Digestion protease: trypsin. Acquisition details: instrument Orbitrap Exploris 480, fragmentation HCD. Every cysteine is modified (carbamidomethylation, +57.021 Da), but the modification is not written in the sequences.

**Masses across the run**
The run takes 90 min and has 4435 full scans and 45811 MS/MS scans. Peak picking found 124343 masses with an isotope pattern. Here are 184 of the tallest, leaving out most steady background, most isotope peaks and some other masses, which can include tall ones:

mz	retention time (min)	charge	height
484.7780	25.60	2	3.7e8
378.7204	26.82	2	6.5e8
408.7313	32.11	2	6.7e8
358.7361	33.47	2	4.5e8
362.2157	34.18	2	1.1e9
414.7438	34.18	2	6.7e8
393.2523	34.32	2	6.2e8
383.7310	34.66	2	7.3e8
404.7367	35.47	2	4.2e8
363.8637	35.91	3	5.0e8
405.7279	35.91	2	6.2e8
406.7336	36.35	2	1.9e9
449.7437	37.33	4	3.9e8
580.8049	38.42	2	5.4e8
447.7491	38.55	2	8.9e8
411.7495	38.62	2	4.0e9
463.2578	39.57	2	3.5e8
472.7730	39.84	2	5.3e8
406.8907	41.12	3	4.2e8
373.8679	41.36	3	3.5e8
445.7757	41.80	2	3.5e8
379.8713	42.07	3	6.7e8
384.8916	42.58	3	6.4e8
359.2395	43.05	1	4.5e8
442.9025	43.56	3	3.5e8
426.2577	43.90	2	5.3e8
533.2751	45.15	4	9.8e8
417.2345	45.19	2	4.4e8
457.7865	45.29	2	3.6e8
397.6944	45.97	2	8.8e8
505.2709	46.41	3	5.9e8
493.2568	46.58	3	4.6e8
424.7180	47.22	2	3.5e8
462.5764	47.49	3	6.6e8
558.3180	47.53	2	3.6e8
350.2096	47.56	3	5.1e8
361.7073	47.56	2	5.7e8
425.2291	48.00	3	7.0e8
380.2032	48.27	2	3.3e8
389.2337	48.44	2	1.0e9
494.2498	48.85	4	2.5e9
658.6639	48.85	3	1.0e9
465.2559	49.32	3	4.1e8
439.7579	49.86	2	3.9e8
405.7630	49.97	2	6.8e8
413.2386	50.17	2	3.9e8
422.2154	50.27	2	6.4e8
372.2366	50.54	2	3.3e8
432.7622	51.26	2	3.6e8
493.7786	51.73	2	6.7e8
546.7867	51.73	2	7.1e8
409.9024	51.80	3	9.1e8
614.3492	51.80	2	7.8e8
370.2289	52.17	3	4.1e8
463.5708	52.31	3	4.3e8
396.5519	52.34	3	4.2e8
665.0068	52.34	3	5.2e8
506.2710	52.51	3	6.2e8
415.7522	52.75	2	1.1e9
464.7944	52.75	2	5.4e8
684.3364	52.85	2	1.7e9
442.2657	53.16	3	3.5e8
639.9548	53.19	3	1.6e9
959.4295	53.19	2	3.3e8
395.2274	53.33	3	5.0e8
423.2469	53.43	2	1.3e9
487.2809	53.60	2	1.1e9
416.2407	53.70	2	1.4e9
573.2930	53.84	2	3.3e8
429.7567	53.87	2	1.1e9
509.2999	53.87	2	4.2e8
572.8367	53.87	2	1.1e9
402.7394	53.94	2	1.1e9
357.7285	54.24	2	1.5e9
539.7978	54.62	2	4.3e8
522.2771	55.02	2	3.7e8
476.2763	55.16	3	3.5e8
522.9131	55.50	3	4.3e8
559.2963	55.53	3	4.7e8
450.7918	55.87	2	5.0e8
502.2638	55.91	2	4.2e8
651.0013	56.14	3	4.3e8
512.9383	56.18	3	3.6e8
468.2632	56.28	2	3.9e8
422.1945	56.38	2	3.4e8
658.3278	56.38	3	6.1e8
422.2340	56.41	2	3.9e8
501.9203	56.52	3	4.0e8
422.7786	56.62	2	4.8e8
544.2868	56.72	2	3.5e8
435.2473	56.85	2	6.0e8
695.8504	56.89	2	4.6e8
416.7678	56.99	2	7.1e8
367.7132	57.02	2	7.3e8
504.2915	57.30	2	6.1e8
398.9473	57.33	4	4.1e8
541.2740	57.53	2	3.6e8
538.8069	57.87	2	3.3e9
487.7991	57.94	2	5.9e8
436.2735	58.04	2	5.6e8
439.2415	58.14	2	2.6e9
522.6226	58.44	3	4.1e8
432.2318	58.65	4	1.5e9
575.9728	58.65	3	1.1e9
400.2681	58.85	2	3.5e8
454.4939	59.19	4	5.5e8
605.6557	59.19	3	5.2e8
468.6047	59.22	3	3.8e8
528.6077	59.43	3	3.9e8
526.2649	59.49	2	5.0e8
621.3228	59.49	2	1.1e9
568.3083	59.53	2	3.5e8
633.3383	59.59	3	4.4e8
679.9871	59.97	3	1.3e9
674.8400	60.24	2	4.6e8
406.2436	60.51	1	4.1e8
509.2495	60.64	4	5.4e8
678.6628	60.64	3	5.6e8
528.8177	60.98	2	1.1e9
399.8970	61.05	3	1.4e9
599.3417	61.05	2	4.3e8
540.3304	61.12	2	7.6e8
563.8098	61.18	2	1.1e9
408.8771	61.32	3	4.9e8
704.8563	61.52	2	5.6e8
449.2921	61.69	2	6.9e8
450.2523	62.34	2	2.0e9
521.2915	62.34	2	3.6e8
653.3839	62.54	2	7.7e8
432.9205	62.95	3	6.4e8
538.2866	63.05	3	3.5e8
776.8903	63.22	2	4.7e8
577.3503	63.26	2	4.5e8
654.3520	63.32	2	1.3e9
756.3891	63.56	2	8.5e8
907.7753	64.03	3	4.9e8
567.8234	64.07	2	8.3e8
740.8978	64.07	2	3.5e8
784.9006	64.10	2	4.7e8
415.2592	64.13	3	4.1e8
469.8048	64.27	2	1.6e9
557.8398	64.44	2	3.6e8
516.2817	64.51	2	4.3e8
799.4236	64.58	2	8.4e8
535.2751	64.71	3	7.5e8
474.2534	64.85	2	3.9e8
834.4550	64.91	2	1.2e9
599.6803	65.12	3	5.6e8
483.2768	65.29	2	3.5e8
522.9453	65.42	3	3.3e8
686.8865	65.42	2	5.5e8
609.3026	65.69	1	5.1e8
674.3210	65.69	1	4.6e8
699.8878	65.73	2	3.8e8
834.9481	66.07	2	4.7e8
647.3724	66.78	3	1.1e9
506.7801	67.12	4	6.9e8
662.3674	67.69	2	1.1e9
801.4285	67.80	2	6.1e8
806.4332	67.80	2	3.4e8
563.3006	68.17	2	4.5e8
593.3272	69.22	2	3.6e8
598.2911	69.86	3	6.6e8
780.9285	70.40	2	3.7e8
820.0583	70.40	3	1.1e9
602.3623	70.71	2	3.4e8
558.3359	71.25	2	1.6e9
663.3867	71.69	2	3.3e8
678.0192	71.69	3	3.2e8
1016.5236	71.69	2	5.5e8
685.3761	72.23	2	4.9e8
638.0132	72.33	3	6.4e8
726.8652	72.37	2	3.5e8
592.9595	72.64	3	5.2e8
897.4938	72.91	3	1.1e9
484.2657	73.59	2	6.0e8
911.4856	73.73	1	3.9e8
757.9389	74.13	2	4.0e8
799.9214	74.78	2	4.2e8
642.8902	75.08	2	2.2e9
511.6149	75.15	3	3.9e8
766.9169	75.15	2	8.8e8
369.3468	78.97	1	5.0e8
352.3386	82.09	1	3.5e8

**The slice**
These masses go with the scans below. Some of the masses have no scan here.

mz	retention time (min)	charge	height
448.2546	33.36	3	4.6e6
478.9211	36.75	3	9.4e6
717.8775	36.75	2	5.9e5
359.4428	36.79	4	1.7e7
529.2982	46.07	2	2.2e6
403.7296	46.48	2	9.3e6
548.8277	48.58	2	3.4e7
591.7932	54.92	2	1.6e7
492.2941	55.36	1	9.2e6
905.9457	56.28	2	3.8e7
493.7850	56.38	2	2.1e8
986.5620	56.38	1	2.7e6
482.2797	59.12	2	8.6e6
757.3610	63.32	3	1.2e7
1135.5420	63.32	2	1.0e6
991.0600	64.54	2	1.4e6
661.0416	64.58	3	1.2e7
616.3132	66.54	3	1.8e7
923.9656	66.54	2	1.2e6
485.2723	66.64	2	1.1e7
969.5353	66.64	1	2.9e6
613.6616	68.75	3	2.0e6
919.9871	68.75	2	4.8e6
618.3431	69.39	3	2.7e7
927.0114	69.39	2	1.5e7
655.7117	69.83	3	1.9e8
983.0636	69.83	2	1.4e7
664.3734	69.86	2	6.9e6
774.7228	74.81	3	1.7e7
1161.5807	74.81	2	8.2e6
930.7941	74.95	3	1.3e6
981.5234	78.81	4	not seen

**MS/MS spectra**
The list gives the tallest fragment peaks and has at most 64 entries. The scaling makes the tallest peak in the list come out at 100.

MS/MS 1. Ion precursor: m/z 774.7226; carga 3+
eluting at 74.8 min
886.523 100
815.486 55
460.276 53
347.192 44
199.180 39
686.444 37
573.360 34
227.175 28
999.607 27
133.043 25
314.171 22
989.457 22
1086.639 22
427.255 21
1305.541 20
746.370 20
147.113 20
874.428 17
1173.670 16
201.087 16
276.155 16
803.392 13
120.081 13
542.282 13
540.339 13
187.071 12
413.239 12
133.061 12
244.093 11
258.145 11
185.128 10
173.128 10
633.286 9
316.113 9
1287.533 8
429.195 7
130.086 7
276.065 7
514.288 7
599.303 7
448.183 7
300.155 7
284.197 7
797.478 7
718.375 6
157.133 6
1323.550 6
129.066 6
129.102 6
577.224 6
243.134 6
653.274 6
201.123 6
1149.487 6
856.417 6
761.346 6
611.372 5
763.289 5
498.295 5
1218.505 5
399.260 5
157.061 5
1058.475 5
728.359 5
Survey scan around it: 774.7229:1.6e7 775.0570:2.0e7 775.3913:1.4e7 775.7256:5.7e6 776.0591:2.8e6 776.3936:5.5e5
Top hit: ILGEEGFGADCSSLAELILAEK (0.99)
Explained peaks: 147.113 y1, 276.155 y2, 347.192 y3, 460.276 y4, 573.360 y5, 686.444 y6, 815.486 y7, 886.523 y8, 999.607 y9, 1086.639 y10, 1173.670 y11, 227.175 b2, 284.197 b3, 413.239 b4, 542.282 b5, 599.303 b6, 746.370 b7, 803.392 b8, 874.428 b9, 989.457 b10, 1149.487 b11, 1323.550 b13, 129.102 y1-H2O, 130.086 y1-NH3, 258.145 y2-H2O, 797.478 y7-H2O, 728.359 b7-H2O, 856.417 b9-H2O, 1218.505 b12-H2O, 1305.541 b13-H2O, 199.180 a2, 514.288 a5, 718.375 a7, 129.066 int(GA), 157.133 int(LA-CO), 173.128 int(SL-CO), 185.128 int(LA), 187.071 int(GE), 201.087 int(AE), 201.123 int(SL), 243.134 int(EL), 244.093 int(GAD), 276.065 int(DC), 300.155 int(LGE), 314.171 int(LAE), 316.113 int(GEE), 427.255 int(LAEL), 429.195 int(LGEE), 448.183 int(CSSL), 120.081 immonium F, 133.043 immonium C(cam)

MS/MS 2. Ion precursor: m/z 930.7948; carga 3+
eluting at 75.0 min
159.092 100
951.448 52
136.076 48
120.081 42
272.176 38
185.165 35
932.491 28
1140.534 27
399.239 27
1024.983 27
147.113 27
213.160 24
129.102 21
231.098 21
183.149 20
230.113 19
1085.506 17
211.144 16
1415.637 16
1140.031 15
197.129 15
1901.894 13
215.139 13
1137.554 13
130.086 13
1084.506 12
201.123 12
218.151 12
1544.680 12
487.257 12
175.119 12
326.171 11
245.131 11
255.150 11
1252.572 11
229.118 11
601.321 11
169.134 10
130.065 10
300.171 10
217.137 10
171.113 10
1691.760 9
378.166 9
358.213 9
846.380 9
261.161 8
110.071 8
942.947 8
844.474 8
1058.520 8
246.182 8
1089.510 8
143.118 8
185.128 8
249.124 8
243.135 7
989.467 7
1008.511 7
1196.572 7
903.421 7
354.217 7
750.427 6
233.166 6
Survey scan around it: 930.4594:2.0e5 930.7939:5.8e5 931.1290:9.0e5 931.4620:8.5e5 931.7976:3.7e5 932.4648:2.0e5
Top hit: LVWITEFPLFEYDEEENRYVAK (0.99)
Explained peaks: 147.113 y1, 218.151 y2, 750.427 y6, 1008.511 y8, 1137.554 y9, 1252.572 y10, 1415.637 y11, 1544.680 y12, 1691.760 y13, 846.380 y13(2+), 1901.894 y15, 951.448 y15(2+), 1024.983 y16(2+), 1089.510 y17(2+), 1140.031 y18(2+), 1196.572 y19(2+), 213.160 b2, 399.239 b3, 129.102 y1-H2O, 130.086 y1-NH3, 201.123 y2-NH3, 185.165 a2, 143.118 int(VA-CO), 171.113 int(VA), 183.149 int(PL-CO), 197.129 int(IT-H2O), 211.144 int(PL), 215.139 int(IT), 231.098 int(TE), 233.166 int(LF-CO), 261.161 int(LF), 272.176 int(WI-CO), 300.171 int(WI), 358.213 int(FPL), 378.166 int(TEF), 487.257 int(EFPL), 120.081 immonium F, 136.076 immonium Y, 159.092 immonium W, 1140.534 y18(2+) isotope

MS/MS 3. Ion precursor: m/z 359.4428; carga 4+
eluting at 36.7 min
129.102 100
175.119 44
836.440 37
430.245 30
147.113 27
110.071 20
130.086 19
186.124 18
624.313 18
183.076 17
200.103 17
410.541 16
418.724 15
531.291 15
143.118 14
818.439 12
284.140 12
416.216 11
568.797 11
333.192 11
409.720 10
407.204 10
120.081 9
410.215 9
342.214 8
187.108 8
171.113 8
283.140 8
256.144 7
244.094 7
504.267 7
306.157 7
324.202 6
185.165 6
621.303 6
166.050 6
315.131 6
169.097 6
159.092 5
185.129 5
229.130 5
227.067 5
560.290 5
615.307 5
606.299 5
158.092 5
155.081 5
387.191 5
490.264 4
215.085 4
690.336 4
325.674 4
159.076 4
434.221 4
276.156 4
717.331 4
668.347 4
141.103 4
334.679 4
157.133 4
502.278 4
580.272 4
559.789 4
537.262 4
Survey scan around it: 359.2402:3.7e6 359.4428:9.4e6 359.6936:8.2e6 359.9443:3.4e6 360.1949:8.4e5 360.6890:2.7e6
Top hit: VAQDGKPAHTPWK (0.99)
Explained peaks: 147.113 y1, 333.192 y2, 430.245 y3, 531.291 y4, 668.347 y5, 334.679 y5(2+), 836.440 y7, 418.724 y7(2+), 568.797 y10(2+), 171.113 b2, 129.102 y1-H2O, 130.086 y1-NH3, 325.674 y5-H2O(2+), 409.720 y7-H2O(2+), 410.215 y7-NH3(2+), 502.278 y9-H2O(2+), 559.789 y10-H2O(2+), 624.313 y11-NH3(2+), 143.118 a2, 141.103 int(PA-CO), 169.097 int(PA), 186.124 int(GK), 200.103 int(AQ), 244.094 int(QD), 256.144 int(PW-CO), 284.140 int(PW), 306.157 int(PAH), 315.131 int(AQD), 407.204 int(PAHT), 690.336 int(PAHTPW), 110.071 immonium H, 159.092 immonium W, 560.290 y10-H2O(2+) isotope

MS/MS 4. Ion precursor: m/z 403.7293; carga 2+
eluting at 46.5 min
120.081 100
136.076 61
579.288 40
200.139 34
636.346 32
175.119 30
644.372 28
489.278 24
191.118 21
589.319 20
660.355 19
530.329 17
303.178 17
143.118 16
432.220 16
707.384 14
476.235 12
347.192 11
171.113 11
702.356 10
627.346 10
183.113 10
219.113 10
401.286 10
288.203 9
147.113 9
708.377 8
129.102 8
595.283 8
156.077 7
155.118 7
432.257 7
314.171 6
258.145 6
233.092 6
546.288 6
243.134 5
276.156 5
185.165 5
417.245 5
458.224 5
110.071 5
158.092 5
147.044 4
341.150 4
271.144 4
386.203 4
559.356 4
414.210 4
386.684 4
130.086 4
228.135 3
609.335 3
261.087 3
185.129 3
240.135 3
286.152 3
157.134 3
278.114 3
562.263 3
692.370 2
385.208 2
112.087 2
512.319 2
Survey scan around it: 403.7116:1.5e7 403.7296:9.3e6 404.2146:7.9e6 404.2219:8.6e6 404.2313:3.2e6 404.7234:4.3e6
Top hit: VAFGSVAR (0.99)
Explained peaks: 175.119 y1, 432.257 y4, 489.278 y5, 636.346 y6, 707.384 y7, 171.113 b2, 158.092 y1-NH3, 143.118 a2, 240.135 int(SVA-H2O), 258.145 int(SVA), 112.087 immonium R-NH3, 120.081 immonium F

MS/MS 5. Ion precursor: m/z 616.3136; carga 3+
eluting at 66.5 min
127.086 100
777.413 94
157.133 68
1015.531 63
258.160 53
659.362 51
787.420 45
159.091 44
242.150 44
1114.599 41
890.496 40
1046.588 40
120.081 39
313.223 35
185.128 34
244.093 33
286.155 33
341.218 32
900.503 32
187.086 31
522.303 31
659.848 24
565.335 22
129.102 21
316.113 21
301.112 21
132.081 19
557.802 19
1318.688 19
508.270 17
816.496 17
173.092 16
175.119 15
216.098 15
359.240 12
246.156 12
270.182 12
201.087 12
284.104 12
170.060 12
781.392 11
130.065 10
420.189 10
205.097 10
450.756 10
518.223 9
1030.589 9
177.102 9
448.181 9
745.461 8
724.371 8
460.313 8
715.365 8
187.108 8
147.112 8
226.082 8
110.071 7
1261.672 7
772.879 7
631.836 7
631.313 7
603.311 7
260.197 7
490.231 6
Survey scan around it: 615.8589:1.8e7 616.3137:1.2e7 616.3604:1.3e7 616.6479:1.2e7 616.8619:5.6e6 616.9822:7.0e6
Top hit: VWNEGFVDIQHYIAR (0.98)
Explained peaks: 175.119 y1, 246.156 y2, 359.240 y3, 522.303 y4, 659.362 y5, 787.420 y6, 900.503 y7, 450.756 y7(2+), 1015.531 y8, 508.270 y8(2+), 1114.599 y9, 557.802 y9(2+), 1261.672 y10, 1318.688 y11, 659.848 y11(2+), 724.371 y12(2+), 781.392 y13(2+), 286.155 b2, 715.365 y12-H2O(2+), 772.879 y13-NH3(2+), 258.160 a2, 157.133 int(IA-CO), 177.102 int(GF-CO), 185.128 int(IA), 205.097 int(GF), 216.098 int(NE-CO), 226.082 int(NE-H2O), 242.150 int(IQ), 244.093 int(NE), 301.112 int(NEG), 448.181 int(NEGF), 110.071 immonium H, 120.081 immonium F, 159.091 immonium W

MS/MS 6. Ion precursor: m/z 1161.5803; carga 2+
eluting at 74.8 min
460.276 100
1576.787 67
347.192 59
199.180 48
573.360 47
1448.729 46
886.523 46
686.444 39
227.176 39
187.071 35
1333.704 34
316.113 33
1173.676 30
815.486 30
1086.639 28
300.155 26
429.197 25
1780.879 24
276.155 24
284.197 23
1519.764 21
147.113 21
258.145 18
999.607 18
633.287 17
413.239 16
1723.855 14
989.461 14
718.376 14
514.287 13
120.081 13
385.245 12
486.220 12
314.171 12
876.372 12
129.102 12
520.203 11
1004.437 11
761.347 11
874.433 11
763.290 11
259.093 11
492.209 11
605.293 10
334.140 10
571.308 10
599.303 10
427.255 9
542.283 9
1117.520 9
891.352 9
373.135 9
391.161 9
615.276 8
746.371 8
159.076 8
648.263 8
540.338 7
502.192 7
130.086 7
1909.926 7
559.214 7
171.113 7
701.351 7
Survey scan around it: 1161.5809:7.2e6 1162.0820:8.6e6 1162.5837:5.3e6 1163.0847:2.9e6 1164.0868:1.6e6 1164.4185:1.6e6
Same neutral mass as scan 1, in a different charge state and at about the same time. Recurring here: scan 1's y4, y5, y6, y7, y8, y9, y10 and y11.
Top hit: ILGEEGFGADCSSLAELILAEK (0.99)
Explained peaks: 147.113 y1, 276.155 y2, 347.192 y3, 460.276 y4, 573.360 y5, 686.444 y6, 815.486 y7, 886.523 y8, 999.607 y9, 1086.639 y10, 1173.676 y11, 1333.704 y12, 1448.729 y13, 1519.764 y14, 1576.787 y15, 1723.855 y16, 1780.879 y17, 1909.926 y18, 227.176 b2, 284.197 b3, 413.239 b4, 542.283 b5, 599.303 b6, 746.371 b7, 874.433 b9, 989.461 b10, 129.102 y1-H2O, 130.086 y1-NH3, 258.145 y2-H2O, 199.180 a2, 385.245 a4, 514.287 a5, 571.308 a6, 718.376 a7, 159.076 int(GE-CO), 171.113 int(LG), 187.071 int(GE), 259.093 int(EE), 300.155 int(LGE), 314.171 int(LAE), 316.113 int(GEE), 334.140 int(EGF), 373.135 int(GEEG), 391.161 int(EGFG), 427.255 int(LAEL), 429.197 int(LGEE), 120.081 immonium F

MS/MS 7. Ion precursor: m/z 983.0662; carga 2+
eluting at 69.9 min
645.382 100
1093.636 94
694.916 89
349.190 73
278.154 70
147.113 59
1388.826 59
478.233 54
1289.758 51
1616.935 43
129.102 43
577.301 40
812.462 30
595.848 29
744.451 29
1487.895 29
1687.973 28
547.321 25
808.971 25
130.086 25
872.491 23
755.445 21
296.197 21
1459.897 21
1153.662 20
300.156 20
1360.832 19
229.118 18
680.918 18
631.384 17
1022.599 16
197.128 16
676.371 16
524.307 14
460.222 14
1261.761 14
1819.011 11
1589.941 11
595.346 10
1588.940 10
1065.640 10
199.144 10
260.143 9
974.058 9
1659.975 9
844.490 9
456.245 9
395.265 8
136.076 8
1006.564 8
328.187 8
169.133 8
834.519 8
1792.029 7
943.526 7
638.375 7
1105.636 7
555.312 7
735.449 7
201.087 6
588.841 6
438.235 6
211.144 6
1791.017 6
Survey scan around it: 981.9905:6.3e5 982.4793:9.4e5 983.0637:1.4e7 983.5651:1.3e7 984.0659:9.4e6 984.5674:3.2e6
Top hit: LGIGDVTRPLAPVVVEAMK (0.99)
Explained peaks: 147.113 y1, 278.154 y2, 349.190 y3, 478.233 y4, 577.301 y5, 676.371 y6, 872.491 y8, 943.526 y9, 1153.662 y11, 755.445 y14(2+), 456.245 b5, 555.312 b6, 812.462 b8, 1022.599 b10, 1093.636 b11, 547.321 b11(2+), 595.848 b12(2+), 1289.758 b13, 645.382 b13(2+), 1388.826 b14, 694.916 b14(2+), 1487.895 b15, 744.451 b15(2+), 1616.935 b16, 808.971 b16(2+), 1687.973 b17, 844.490 b17(2+), 1819.011 b18, 129.102 y1-H2O, 130.086 y1-NH3, 260.143 y2-H2O, 460.222 y4-H2O, 438.235 b5-H2O, 735.449 b15-H2O(2+), 1065.640 a11, 1261.761 a13, 1360.832 a14, 1459.897 a15, 1588.940 a16, 1659.975 a17, 1791.017 a18, 974.058 prec-H2O(2+), 169.133 int(PV-CO), 197.128 int(PV), 199.144 int(VV), 201.087 int(EA), 211.144 int(PL), 229.118 int(VE), 296.197 int(PVV), 300.156 int(VEA), 328.187 int(VVE), 395.265 int(PVVV), 524.307 int(PVVVE), 595.346 int(PVVVEA), 1589.941 a16 isotope, 1792.029 a18 isotope

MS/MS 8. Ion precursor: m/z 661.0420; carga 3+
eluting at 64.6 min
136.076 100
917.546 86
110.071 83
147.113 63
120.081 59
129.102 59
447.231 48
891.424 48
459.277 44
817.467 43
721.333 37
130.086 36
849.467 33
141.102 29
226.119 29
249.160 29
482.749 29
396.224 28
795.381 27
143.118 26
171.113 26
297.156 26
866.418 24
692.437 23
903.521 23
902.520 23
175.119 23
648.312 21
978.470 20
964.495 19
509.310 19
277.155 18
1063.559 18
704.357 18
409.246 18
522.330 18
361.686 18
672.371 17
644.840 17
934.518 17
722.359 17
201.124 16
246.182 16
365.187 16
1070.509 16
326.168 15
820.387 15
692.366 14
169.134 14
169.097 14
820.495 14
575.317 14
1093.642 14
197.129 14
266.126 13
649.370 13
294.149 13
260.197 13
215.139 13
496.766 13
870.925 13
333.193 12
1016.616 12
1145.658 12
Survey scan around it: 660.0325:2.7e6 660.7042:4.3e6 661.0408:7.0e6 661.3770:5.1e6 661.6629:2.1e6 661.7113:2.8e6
Against scan 7, this peptide measures about 15.99 Da heavier. Recurring here: scan 7's b11 and y1. Moved by the same mass: that scan's y3 to 365.187, y6 to 692.366.
Top hit: LGIGDVTRPLAPVVVEAM[+15.9949]K (0.95)
Explained peaks: 147.113 y1, 294.149 y2, 365.187 y3, 297.156 y5(2+), 692.366 y6, 396.224 y7(2+), 849.467 y16(2+), 934.518 y18(2+), 171.113 b2, 1093.642 b11, 129.102 y1-H2O, 130.086 y1-NH3, 817.467 y16-CH4SO(2+), 902.520 y18-CH4SO(2+), 143.118 a2
Probable co-eluting peptide: APM[+15.9949]VIGHLEVPQAVIYVK (3+, m/z 660.70): 169.097 b2, 246.182 y2, 409.246 y3, 522.330 y4, 692.437 y6, 820.495 y7, 917.546 y8, 964.495 b9, 1016.616 y9, 1063.559 b10, 1145.658 y10

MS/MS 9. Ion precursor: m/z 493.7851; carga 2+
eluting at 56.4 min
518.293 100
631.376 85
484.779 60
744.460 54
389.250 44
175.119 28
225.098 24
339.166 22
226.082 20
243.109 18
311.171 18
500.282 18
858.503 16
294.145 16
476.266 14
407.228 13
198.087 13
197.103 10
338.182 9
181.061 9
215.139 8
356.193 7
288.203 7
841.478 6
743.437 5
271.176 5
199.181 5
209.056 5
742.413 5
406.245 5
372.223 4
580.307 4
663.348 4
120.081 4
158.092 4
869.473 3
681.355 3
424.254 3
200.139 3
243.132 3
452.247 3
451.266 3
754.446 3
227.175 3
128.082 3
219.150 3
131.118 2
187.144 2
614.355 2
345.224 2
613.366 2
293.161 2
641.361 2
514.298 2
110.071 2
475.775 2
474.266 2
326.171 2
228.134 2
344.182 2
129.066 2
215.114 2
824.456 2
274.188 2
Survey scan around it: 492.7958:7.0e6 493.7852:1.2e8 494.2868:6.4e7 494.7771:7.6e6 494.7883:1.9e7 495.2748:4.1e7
Top hit: QNLLETIR (0.99)
Explained peaks: 175.119 y1, 288.203 y2, 389.250 y3, 518.293 y4, 631.376 y5, 744.460 y6, 858.503 y7, 243.109 b2, 356.193 b3, 158.092 y1-NH3, 271.176 y2-NH3, 372.223 y3-NH3, 500.282 y4-H2O, 613.366 y5-H2O, 614.355 y5-NH3, 841.478 y7-NH3, 225.098 b2-H2O, 226.082 b2-NH3, 338.182 b3-H2O, 339.166 b3-NH3, 451.266 b4-H2O, 452.247 b4-NH3, 580.307 b5-H2O, 681.355 b6-H2O, 215.114 a2, 484.779 prec-H2O(2+), 187.144 int(TI-CO), 199.181 int(LL-CO), 200.139 int(NL-CO), 215.139 int(TI), 227.175 int(LL), 228.134 int(NL), 243.132 int(LE), 326.171 int(LET-H2O), 344.182 int(LET)

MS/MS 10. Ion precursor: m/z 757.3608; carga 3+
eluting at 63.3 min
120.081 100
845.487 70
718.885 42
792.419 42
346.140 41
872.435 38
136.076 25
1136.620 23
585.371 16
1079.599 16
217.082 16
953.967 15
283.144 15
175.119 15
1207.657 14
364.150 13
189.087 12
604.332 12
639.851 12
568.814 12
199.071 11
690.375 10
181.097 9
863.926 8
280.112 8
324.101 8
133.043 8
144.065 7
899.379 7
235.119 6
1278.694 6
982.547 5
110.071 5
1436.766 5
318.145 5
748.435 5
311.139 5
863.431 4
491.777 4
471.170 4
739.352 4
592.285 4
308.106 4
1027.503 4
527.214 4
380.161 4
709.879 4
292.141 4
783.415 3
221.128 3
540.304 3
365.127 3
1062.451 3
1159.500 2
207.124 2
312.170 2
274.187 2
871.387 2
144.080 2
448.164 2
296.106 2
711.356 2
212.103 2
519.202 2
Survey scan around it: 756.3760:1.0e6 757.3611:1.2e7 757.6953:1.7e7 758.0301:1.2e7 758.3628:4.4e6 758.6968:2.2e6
Top hit: DTFYCFGTAAGPHPYPTIVR (0.99)
Explained peaks: 175.119 y1, 274.187 y2, 585.371 y5, 748.435 y6, 845.487 y7, 982.547 y8, 491.777 y8(2+), 1079.599 y9, 540.304 y9(2+), 1136.620 y10, 568.814 y10(2+), 1207.657 y11, 604.332 y11(2+), 1278.694 y12, 639.851 y12(2+), 690.375 y13(2+), 1436.766 y14, 718.885 y14(2+), 792.419 y15(2+), 872.435 y16(2+), 953.967 y17(2+), 1027.503 y18(2+), 217.082 b2, 364.150 b3, 527.214 b4, 709.879 y14-H2O(2+), 783.415 y15-H2O(2+), 863.431 y16-H2O(2+), 863.926 y16-NH3(2+), 199.071 b2-H2O, 346.140 b3-H2O, 189.087 a2, 207.124 int(PH-CO), 235.119 int(PH), 280.112 int(CF-CO), 283.144 int(FY-CO), 292.141 int(GPH), 296.106 int(YC-CO), 308.106 int(CF), 311.139 int(FY), 324.101 int(YC), 365.127 int(CFG), 471.170 int(FYC), 592.285 int(PHPYP), 110.071 immonium H, 120.081 immonium F, 133.043 immonium C(cam), 136.076 immonium Y

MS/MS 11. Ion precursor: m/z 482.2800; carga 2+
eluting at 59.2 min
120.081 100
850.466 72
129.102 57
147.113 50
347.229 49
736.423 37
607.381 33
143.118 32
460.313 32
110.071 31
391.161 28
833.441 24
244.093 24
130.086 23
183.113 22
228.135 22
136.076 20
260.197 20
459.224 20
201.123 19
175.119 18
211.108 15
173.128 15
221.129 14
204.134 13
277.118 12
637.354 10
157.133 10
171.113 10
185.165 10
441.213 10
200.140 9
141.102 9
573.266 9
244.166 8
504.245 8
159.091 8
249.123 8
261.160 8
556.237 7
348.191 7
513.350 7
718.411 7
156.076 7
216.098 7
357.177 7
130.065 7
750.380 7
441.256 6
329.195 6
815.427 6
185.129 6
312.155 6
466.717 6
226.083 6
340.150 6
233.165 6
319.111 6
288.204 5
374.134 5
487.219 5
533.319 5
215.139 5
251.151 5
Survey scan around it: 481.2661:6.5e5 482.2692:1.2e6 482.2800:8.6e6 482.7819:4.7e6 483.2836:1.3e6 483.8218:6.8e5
Top hit: INEFLSLK (0.99)
Explained peaks: 147.113 y1, 260.197 y2, 347.229 y3, 460.313 y4, 607.381 y5, 736.423 y6, 850.466 y7, 228.135 b2, 357.177 b3, 504.245 b4, 129.102 y1-H2O, 130.086 y1-NH3, 718.411 y6-H2O, 833.441 y7-NH3, 211.108 b2-NH3, 340.150 b3-NH3, 487.219 b4-NH3, 200.140 a2, 173.128 int(LS-CO), 183.113 int(LS-H2O), 201.123 int(LS), 216.098 int(NE-CO), 226.083 int(NE-H2O), 233.165 int(FL-CO), 244.093 int(NE), 249.123 int(EF-CO), 261.160 int(FL), 277.118 int(EF), 348.191 int(FLS), 391.161 int(NEF), 120.081 immonium F

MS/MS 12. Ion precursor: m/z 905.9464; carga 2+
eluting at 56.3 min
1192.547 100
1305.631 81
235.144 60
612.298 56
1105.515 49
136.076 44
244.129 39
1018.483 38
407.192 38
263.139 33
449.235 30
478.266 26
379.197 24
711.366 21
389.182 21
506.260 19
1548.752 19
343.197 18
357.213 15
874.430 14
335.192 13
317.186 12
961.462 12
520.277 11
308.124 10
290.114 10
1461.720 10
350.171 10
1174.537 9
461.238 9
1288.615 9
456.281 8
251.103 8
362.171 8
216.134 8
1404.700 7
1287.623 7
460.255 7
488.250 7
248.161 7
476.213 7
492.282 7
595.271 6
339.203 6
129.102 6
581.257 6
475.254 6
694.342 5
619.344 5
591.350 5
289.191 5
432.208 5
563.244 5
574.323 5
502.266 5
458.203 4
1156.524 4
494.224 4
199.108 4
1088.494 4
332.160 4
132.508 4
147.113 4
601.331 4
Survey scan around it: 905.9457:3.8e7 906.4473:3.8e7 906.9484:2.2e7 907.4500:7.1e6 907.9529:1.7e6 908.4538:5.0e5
Top hit: VYSGVLSSGSYVYNSTK (0.99)
Explained peaks: 147.113 y1, 248.161 y2, 335.192 y3, 449.235 y4, 612.298 y5, 711.366 y6, 874.430 y7, 961.462 y8, 1018.483 y9, 1105.515 y10, 1192.547 y11, 1305.631 y12, 1404.700 y13, 1461.720 y14, 1548.752 y15, 263.139 b2, 350.171 b3, 407.192 b4, 506.260 b5, 619.344 b6, 129.102 y1-H2O, 317.186 y3-H2O, 432.208 y4-NH3, 595.271 y5-NH3, 694.342 y6-NH3, 1088.494 y10-NH3, 1174.537 y11-H2O, 1287.623 y12-H2O, 1288.615 y12-NH3, 332.160 b3-H2O, 389.182 b4-H2O, 488.250 b5-H2O, 601.331 b6-H2O, 235.144 a2, 379.197 a4, 478.266 a5, 591.350 a6, 244.129 int(SGV), 251.103 int(YS), 290.114 int(YSG-H2O), 308.124 int(YSG), 357.213 int(SGVL), 136.076 immonium Y

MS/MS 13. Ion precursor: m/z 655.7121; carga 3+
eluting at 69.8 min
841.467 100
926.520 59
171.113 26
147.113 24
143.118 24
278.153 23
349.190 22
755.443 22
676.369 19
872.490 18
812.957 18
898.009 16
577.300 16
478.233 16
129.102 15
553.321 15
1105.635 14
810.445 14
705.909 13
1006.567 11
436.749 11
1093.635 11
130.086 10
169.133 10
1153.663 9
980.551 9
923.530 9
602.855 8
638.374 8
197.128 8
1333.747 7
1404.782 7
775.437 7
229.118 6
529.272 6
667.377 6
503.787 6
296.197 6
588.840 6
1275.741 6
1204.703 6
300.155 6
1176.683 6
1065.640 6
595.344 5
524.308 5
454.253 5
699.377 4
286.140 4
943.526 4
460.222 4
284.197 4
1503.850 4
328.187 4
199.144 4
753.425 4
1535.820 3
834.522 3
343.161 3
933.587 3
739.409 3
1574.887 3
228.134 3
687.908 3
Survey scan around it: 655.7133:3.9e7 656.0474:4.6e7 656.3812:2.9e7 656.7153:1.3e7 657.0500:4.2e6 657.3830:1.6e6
The same neutral mass as scan 7, in a different charge state and at about the same time. Shared peaks include that scan's y3, y4, y5, y6, y8, y9, y11 and y14(2+).
Top hit: LGIGDVTRPLAPVVVEAMK (0.99)
Explained peaks: 147.113 y1, 278.153 y2, 349.190 y3, 478.233 y4, 577.300 y5, 676.369 y6, 775.437 y7, 872.490 y8, 436.749 y8(2+), 943.526 y9, 1153.663 y11, 705.909 y13(2+), 755.443 y14(2+), 812.957 y15(2+), 841.467 y16(2+), 898.009 y17(2+), 926.520 y18(2+), 171.113 b2, 284.197 b3, 1093.635 b11, 129.102 y1-H2O, 130.086 y1-NH3, 460.222 y4-H2O, 143.118 a2, 1065.640 a11, 169.133 int(PV-CO), 197.128 int(PV), 199.144 int(VV), 228.134 int(GIG), 229.118 int(VE), 286.140 int(IGD), 296.197 int(PVV), 300.155 int(VEA), 328.187 int(VVE), 343.161 int(GIGD), 524.308 int(PVVVE), 595.344 int(PVVVEA)

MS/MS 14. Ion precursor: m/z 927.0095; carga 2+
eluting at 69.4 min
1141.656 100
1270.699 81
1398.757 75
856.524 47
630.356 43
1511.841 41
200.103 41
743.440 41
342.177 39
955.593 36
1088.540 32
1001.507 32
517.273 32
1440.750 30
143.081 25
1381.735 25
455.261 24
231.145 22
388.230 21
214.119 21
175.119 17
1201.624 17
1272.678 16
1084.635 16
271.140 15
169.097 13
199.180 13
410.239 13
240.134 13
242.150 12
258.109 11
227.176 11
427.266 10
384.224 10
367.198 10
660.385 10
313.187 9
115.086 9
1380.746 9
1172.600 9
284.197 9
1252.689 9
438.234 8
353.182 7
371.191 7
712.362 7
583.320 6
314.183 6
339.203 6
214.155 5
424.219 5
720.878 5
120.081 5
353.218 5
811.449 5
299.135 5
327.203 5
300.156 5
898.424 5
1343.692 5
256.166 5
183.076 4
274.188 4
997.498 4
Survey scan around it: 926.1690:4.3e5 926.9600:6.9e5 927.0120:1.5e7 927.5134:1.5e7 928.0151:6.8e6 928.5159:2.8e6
Top hit: AAAQLQEGEVLLLENVR (0.99)
Explained peaks: 175.119 y1, 274.188 y2, 388.230 y3, 517.273 y4, 630.356 y5, 743.440 y6, 856.524 y7, 955.593 y8, 1084.635 y9, 1141.656 y10, 1270.699 y11, 1398.757 y12, 1511.841 y13, 143.081 b2, 214.119 b3, 342.177 b4, 455.261 b5, 583.320 b6, 712.362 b7, 898.424 b9, 997.498 b10, 1252.689 y11-H2O, 1380.746 y12-H2O, 1381.735 y12-NH3, 811.449 y14-H2O(2+), 438.234 b5-NH3, 115.086 a2, 314.183 a4, 427.266 a5, 199.180 int(LL-CO), 200.103 int(AQ), 214.155 int(QL-CO), 227.176 int(LL), 242.150 int(QL), 258.109 int(QE), 271.140 int(AAQ), 313.187 int(AQL), 353.182 int(LQE-H2O), 371.191 int(LQE), 384.224 int(AAQL)

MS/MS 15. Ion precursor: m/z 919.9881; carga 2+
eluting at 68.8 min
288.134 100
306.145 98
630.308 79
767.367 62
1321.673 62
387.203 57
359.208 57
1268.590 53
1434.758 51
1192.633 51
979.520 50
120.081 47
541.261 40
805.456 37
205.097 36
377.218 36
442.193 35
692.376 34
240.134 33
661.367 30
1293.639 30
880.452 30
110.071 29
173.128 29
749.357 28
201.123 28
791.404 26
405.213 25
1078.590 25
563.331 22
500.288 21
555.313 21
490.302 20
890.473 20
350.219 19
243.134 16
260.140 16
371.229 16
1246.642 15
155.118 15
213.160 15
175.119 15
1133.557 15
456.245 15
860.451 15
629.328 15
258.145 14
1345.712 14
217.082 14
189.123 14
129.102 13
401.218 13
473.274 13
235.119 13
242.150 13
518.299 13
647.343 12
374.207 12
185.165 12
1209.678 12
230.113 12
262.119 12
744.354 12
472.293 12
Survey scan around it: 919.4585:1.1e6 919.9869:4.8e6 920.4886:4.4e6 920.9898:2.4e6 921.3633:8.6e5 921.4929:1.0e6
Top hit: FGTVLENVVLHPDTQVA (0.99)
Explained peaks: 189.123 y2, 630.308 y6, 767.367 y7, 880.452 y8, 979.520 y9, 1078.590 y10, 1192.633 y11, 1321.673 y12, 1434.758 y13, 205.097 b2, 306.145 b3, 405.213 b4, 518.299 b5, 647.343 b6, 860.451 b8, 749.357 y7-H2O, 288.134 b3-H2O, 387.203 b4-H2O, 500.288 b5-H2O, 629.328 b6-H2O, 744.354 b7-NH3, 377.218 a4, 490.302 a5, 173.128 int(TV-CO), 185.165 int(VL-CO), 201.123 int(TV), 213.160 int(VL), 217.082 int(DT), 230.113 int(TQ), 235.119 int(HP), 240.134 int(GTV-H2O), 243.134 int(LE), 258.145 int(GTV), 350.219 int(VLH), 371.229 int(GTVL), 442.193 int(PDTQ), 456.245 int(VLEN), 541.261 int(PDTQV), 110.071 immonium H, 120.081 immonium F

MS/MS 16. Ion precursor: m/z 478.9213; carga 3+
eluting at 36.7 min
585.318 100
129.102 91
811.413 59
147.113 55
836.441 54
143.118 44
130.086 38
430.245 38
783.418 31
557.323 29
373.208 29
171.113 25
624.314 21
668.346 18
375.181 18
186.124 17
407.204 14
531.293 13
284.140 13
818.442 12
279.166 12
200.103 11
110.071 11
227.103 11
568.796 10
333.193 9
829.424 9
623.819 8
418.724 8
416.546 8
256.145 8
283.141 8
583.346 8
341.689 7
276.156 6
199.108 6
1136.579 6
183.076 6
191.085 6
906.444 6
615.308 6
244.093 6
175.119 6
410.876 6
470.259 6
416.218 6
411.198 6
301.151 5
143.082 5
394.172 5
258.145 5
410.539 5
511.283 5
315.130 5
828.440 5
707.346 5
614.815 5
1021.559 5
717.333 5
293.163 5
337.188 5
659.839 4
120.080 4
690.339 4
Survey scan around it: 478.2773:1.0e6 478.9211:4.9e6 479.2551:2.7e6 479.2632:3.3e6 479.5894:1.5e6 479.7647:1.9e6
Same neutral mass as scan 3, at another charge and at about the same time. Shared peaks include scan 3's y1, y2, y3, y4, y5, y7, y7(2+) and y10(2+).
Top hit: VAQDGKPAHTPWK (0.99)
Explained peaks: 147.113 y1, 333.193 y2, 430.245 y3, 531.293 y4, 668.346 y5, 836.441 y7, 418.724 y7(2+), 1021.559 y9, 511.283 y9(2+), 1136.579 y10, 568.796 y10(2+), 171.113 b2, 129.102 y1-H2O, 130.086 y1-NH3, 623.819 y11-H2O(2+), 624.314 y11-NH3(2+), 143.118 a2, 301.151 int(DGK), 315.130 int(AQD), 407.204 int(PAHT), 690.339 int(PAHTPW), 110.071 immonium H
Probable co-eluting peptide: SMRPLPEK (2+, m/z 479.26): 276.156 y2, 373.208 y3, 375.181 b3, 583.346 y5, 585.318 b5, 811.413 b7

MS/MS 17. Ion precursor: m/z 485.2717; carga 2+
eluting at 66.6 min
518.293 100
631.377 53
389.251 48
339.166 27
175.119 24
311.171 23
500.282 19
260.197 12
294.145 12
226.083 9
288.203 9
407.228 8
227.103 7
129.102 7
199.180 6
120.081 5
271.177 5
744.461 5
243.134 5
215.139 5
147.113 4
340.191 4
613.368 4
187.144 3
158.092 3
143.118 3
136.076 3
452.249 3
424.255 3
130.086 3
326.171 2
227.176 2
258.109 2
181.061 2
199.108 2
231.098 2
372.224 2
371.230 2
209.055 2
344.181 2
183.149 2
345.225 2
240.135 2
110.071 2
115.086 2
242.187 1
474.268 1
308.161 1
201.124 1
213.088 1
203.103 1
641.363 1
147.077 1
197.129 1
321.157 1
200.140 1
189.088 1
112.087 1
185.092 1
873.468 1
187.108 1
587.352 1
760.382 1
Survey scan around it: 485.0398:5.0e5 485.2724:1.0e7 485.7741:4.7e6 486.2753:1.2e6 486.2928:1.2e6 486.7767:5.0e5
Against scan 9, the neutral mass is about 17.03 Da lighter. Shared peaks include that scan's y1, y2, y3, y4, y5 and y6. Moved by the same mass: that scan's b2 to 226.083, b3 to 339.166.
Top hit: [-17.0265]-QNLLETIR (0.99)
Explained peaks: 175.119 y1, 288.203 y2, 389.251 y3, 518.293 y4, 631.377 y5, 744.461 y6, 226.083 b2, 339.166 b3, 452.249 b4, 158.092 y1-NH3, 271.177 y2-NH3, 372.224 y3-NH3, 500.282 y4-H2O, 613.368 y5-H2O, 209.055 b2-NH3, 321.157 b3-H2O, 311.171 a3, 424.255 a4, 187.144 int(TI-CO), 197.129 int(TI-H2O), 199.180 int(LL-CO), 203.103 int(ET-CO), 213.088 int(ET-H2O), 215.139 int(TI), 227.176 int(LL), 231.098 int(ET), 243.134 int(LE), 326.171 int(LET-H2O), 344.181 int(LET), 112.087 immonium R-NH3

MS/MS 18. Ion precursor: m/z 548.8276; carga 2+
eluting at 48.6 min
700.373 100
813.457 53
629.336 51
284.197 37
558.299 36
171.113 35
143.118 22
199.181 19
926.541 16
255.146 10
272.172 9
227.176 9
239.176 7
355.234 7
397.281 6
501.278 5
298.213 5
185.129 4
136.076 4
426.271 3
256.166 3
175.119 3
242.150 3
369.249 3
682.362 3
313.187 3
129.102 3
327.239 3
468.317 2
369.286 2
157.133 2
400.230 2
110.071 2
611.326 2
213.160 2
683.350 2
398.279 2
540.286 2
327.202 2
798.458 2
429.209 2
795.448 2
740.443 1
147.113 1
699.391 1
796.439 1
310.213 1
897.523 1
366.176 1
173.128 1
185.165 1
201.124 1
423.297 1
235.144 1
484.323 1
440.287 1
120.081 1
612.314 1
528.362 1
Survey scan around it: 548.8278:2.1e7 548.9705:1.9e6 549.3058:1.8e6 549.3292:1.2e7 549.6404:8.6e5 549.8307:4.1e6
Top hit: AVIIAAGTQPR (0.99)
Explained peaks: 175.119 y1, 272.172 y2, 400.230 y3, 501.278 y4, 558.299 y5, 629.336 y6, 700.373 y7, 813.457 y8, 926.541 y9, 171.113 b2, 284.197 b3, 397.281 b4, 468.317 b5, 255.146 y2-NH3, 540.286 y5-H2O, 611.326 y6-H2O, 612.314 y6-NH3, 682.362 y7-H2O, 683.350 y7-NH3, 795.448 y8-H2O, 143.118 a2, 369.286 a4, 157.133 int(IA-CO), 185.129 int(IA), 185.165 int(VI-CO), 199.181 int(II-CO), 213.160 int(VI), 227.176 int(II), 256.166 int(IAA), 298.213 int(IIA), 313.187 int(IAAG), 369.249 int(IIAA)

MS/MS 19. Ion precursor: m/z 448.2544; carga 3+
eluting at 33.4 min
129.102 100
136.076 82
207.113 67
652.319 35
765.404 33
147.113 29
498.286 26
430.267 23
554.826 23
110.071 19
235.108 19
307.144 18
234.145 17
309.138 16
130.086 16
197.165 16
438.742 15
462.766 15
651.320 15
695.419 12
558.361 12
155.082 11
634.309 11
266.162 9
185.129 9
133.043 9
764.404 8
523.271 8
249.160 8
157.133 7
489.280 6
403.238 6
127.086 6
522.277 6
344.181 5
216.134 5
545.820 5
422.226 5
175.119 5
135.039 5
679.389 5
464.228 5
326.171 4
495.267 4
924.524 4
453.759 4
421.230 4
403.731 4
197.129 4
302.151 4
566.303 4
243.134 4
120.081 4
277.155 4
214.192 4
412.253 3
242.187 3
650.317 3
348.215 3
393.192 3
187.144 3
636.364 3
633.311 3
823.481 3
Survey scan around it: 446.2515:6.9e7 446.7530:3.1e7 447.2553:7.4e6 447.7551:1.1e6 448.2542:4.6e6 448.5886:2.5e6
Top hit: AYLATQHKPVSK (0.99)
Explained peaks: 147.113 y1, 234.145 y2, 430.267 y4, 558.361 y5, 695.419 y6, 348.215 y6(2+), 823.481 y7, 924.524 y8, 462.766 y8(2+), 498.286 y9(2+), 554.826 y10(2+), 636.364 y11(2+), 235.108 b2, 129.102 y1-H2O, 130.086 y1-NH3, 216.134 y2-H2O, 412.253 y4-H2O, 403.238 y7-H2O(2+), 403.731 y7-NH3(2+), 453.759 y8-H2O(2+), 489.280 y9-H2O(2+), 545.820 y10-H2O(2+), 207.113 a2, 157.133 int(LA-CO), 185.129 int(LA), 197.129 int(PV), 249.160 int(YL-CO), 266.162 int(HK), 277.155 int(YL), 495.267 int(TQHK), 110.071 immonium H, 136.076 immonium Y

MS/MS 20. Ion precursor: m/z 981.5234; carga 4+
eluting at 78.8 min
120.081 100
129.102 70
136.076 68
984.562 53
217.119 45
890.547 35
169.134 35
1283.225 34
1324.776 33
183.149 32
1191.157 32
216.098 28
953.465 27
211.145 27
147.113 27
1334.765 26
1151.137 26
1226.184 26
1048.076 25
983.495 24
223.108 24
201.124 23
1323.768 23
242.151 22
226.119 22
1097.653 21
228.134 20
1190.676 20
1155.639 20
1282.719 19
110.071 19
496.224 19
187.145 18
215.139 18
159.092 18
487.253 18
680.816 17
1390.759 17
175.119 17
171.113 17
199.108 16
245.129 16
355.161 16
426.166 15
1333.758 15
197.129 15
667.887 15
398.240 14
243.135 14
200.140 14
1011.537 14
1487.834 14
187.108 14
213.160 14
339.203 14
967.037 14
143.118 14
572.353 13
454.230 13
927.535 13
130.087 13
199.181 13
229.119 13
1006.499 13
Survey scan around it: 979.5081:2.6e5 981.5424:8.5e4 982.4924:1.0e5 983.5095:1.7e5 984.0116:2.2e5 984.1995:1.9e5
Top hit: ATSNICSNQGLNVLAATIYMVTLGKEGLKEVALQSTK (0.60)
Explained peaks: 147.113 y1, 1487.834 y14, 1048.076 y19(2+), 1190.676 y22(2+), 1226.184 y23(2+), 1282.719 y24(2+), 487.253 b5, 129.102 y1-H2O, 130.087 y1-NH3, 159.092 y3-H2O(2+), 1323.768 y25-NH3(2+), 136.076 immonium Y, 1283.225 y24(2+) isotope

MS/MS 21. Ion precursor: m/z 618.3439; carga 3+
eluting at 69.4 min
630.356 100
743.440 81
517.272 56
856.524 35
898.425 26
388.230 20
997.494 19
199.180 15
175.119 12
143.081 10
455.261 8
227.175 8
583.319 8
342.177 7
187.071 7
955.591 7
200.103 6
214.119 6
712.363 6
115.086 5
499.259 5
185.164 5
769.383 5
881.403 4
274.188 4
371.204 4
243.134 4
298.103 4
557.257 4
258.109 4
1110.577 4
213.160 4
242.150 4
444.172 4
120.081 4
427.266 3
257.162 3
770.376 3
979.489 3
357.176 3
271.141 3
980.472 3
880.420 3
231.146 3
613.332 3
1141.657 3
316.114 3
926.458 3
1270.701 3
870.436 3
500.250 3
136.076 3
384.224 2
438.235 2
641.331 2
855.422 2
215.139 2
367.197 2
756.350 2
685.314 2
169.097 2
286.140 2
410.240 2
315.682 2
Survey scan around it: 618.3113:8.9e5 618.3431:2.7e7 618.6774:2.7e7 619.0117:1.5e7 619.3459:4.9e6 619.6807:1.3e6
The same neutral mass as scan 14, at another charge and at about the same time. The peaks in common include that scan's y3, y4, y5, y6, y7, y8, y10 and y11.
Top hit: AAAQLQEGEVLLLENVR (0.99)
Explained peaks: 175.119 y1, 274.188 y2, 388.230 y3, 517.272 y4, 630.356 y5, 315.682 y5(2+), 743.440 y6, 856.524 y7, 955.591 y8, 1141.657 y10, 1270.701 y11, 143.081 b2, 214.119 b3, 342.177 b4, 455.261 b5, 583.319 b6, 712.363 b7, 769.383 b8, 898.425 b9, 997.494 b10, 1110.577 b11, 257.162 y2-NH3, 371.204 y3-NH3, 499.259 y4-H2O, 500.250 y4-NH3, 613.332 y5-NH3, 438.235 b5-NH3, 880.420 b9-H2O, 881.403 b9-NH3, 979.489 b10-H2O, 980.472 b10-NH3, 115.086 a2, 427.266 a5, 870.436 a9, 185.164 int(VL-CO), 187.071 int(EG), 199.180 int(LL-CO), 200.103 int(AQ), 213.160 int(VL), 215.139 int(LE-CO), 227.175 int(LL), 242.150 int(QL), 243.134 int(LE), 258.109 int(QE), 271.141 int(AAQ), 286.140 int(GEV), 298.103 int(EGE-H2O), 316.114 int(EGE), 357.176 int(LEN), 384.224 int(AAQL), 444.172 int(QEGE)

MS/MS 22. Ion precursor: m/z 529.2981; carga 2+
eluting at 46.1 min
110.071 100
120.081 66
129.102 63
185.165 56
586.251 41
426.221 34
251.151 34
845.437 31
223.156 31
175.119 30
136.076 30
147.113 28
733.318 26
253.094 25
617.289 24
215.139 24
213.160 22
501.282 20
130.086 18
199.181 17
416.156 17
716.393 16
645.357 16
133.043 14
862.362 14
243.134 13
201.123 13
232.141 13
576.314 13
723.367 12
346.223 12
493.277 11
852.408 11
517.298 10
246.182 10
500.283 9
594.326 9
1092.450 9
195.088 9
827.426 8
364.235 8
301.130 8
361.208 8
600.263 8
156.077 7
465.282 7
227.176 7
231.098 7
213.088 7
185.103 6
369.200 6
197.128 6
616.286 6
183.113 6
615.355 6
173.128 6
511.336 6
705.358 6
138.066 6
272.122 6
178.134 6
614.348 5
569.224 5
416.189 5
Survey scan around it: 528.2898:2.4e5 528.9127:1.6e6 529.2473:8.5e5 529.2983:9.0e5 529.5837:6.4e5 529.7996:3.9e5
Top hit: LVEAGAGVDVK (0.99)
Explained peaks: 147.113 y1, 246.182 y2, 361.208 y3, 517.298 y5, 645.357 y7, 716.393 y8, 845.437 y9, 213.160 b2, 129.102 y1-H2O, 130.086 y1-NH3, 827.426 y9-H2O, 185.165 a2, 272.122 int(GVD)

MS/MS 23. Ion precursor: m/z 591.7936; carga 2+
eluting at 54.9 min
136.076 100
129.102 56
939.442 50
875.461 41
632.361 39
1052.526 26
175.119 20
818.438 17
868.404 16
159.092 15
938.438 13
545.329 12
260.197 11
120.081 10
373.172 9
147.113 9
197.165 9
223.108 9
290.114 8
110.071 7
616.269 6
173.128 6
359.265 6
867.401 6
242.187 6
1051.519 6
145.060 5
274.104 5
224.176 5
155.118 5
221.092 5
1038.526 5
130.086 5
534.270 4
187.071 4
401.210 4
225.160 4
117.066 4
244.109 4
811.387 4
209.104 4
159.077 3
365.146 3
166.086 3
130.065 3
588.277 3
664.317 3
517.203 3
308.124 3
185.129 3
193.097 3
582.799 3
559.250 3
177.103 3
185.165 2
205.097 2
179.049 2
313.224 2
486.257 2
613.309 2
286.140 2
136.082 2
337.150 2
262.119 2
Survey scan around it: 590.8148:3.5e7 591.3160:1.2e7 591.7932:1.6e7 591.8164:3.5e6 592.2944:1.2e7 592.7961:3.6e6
Top hit: GSYGWSGEVIK (0.99)
Explained peaks: 147.113 y1, 260.197 y2, 359.265 y3, 545.329 y5, 632.361 y6, 818.438 y7, 875.461 y8, 1038.526 y9, 145.060 b2, 308.124 b3, 365.146 b4, 129.102 y1-H2O, 130.086 y1-NH3, 242.187 y2-H2O, 401.210 y7-NH3(2+), 290.114 b3-H2O, 117.066 a2, 337.150 a4, 159.077 int(GE-CO), 187.071 int(GE), 193.097 int(YG-CO), 221.092 int(YG), 244.109 int(GW), 274.104 int(SGE), 286.140 int(GEV), 373.172 int(SGEV), 136.076 immonium Y, 159.092 immonium W

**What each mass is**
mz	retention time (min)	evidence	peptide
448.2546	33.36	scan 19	AYLATQHKPVSK
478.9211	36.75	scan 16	VAQDGKPAHTPWK
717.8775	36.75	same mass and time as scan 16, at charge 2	VAQDGKPAHTPWK
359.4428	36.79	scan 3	VAQDGKPAHTPWK
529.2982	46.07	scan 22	LVEAGAGVDVK
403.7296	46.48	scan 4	VAFGSVAR
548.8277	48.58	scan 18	AVIIAAGTQPR
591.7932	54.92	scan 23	GSYGWSGEVIK
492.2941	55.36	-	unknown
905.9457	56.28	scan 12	VYSGVLSSGSYVYNSTK
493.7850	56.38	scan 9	QNLLETIR
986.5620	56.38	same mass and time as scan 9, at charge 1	QNLLETIR
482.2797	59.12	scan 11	INEFLSLK
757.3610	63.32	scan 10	DTFYCFGTAAGPHPYPTIVR
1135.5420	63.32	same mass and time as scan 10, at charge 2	DTFYCFGTAAGPHPYPTIVR
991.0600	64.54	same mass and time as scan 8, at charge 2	LGIGDVTRPLAPVVVEAM[+15.9949]K
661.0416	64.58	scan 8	LGIGDVTRPLAPVVVEAM[+15.9949]K
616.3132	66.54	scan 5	VWNEGFVDIQHYIAR
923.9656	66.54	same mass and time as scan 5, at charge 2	VWNEGFVDIQHYIAR
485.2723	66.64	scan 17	[-17.0265]-QNLLETIR
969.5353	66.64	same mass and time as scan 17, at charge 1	[-17.0265]-QNLLETIR
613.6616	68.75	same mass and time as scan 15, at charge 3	FGTVLENVVLHPDTQVA
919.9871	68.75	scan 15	FGTVLENVVLHPDTQVA
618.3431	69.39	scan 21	AAAQLQEGEVLLLENVR
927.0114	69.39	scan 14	AAAQLQEGEVLLLENVR
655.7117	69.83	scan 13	LGIGDVTRPLAPVVVEAMK
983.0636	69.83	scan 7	LGIGDVTRPLAPVVVEAMK
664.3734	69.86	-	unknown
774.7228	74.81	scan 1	ILGEEGFGADCSSLAELILAEK
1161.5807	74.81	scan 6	ILGEEGFGADCSSLAELILAEK
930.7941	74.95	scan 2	LVWITEFPLFEYDEEENRYVAK
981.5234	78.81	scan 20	ATSNICSNQGLNVLAATIYMVTLGKEGLKEVALQSTK (uncertain)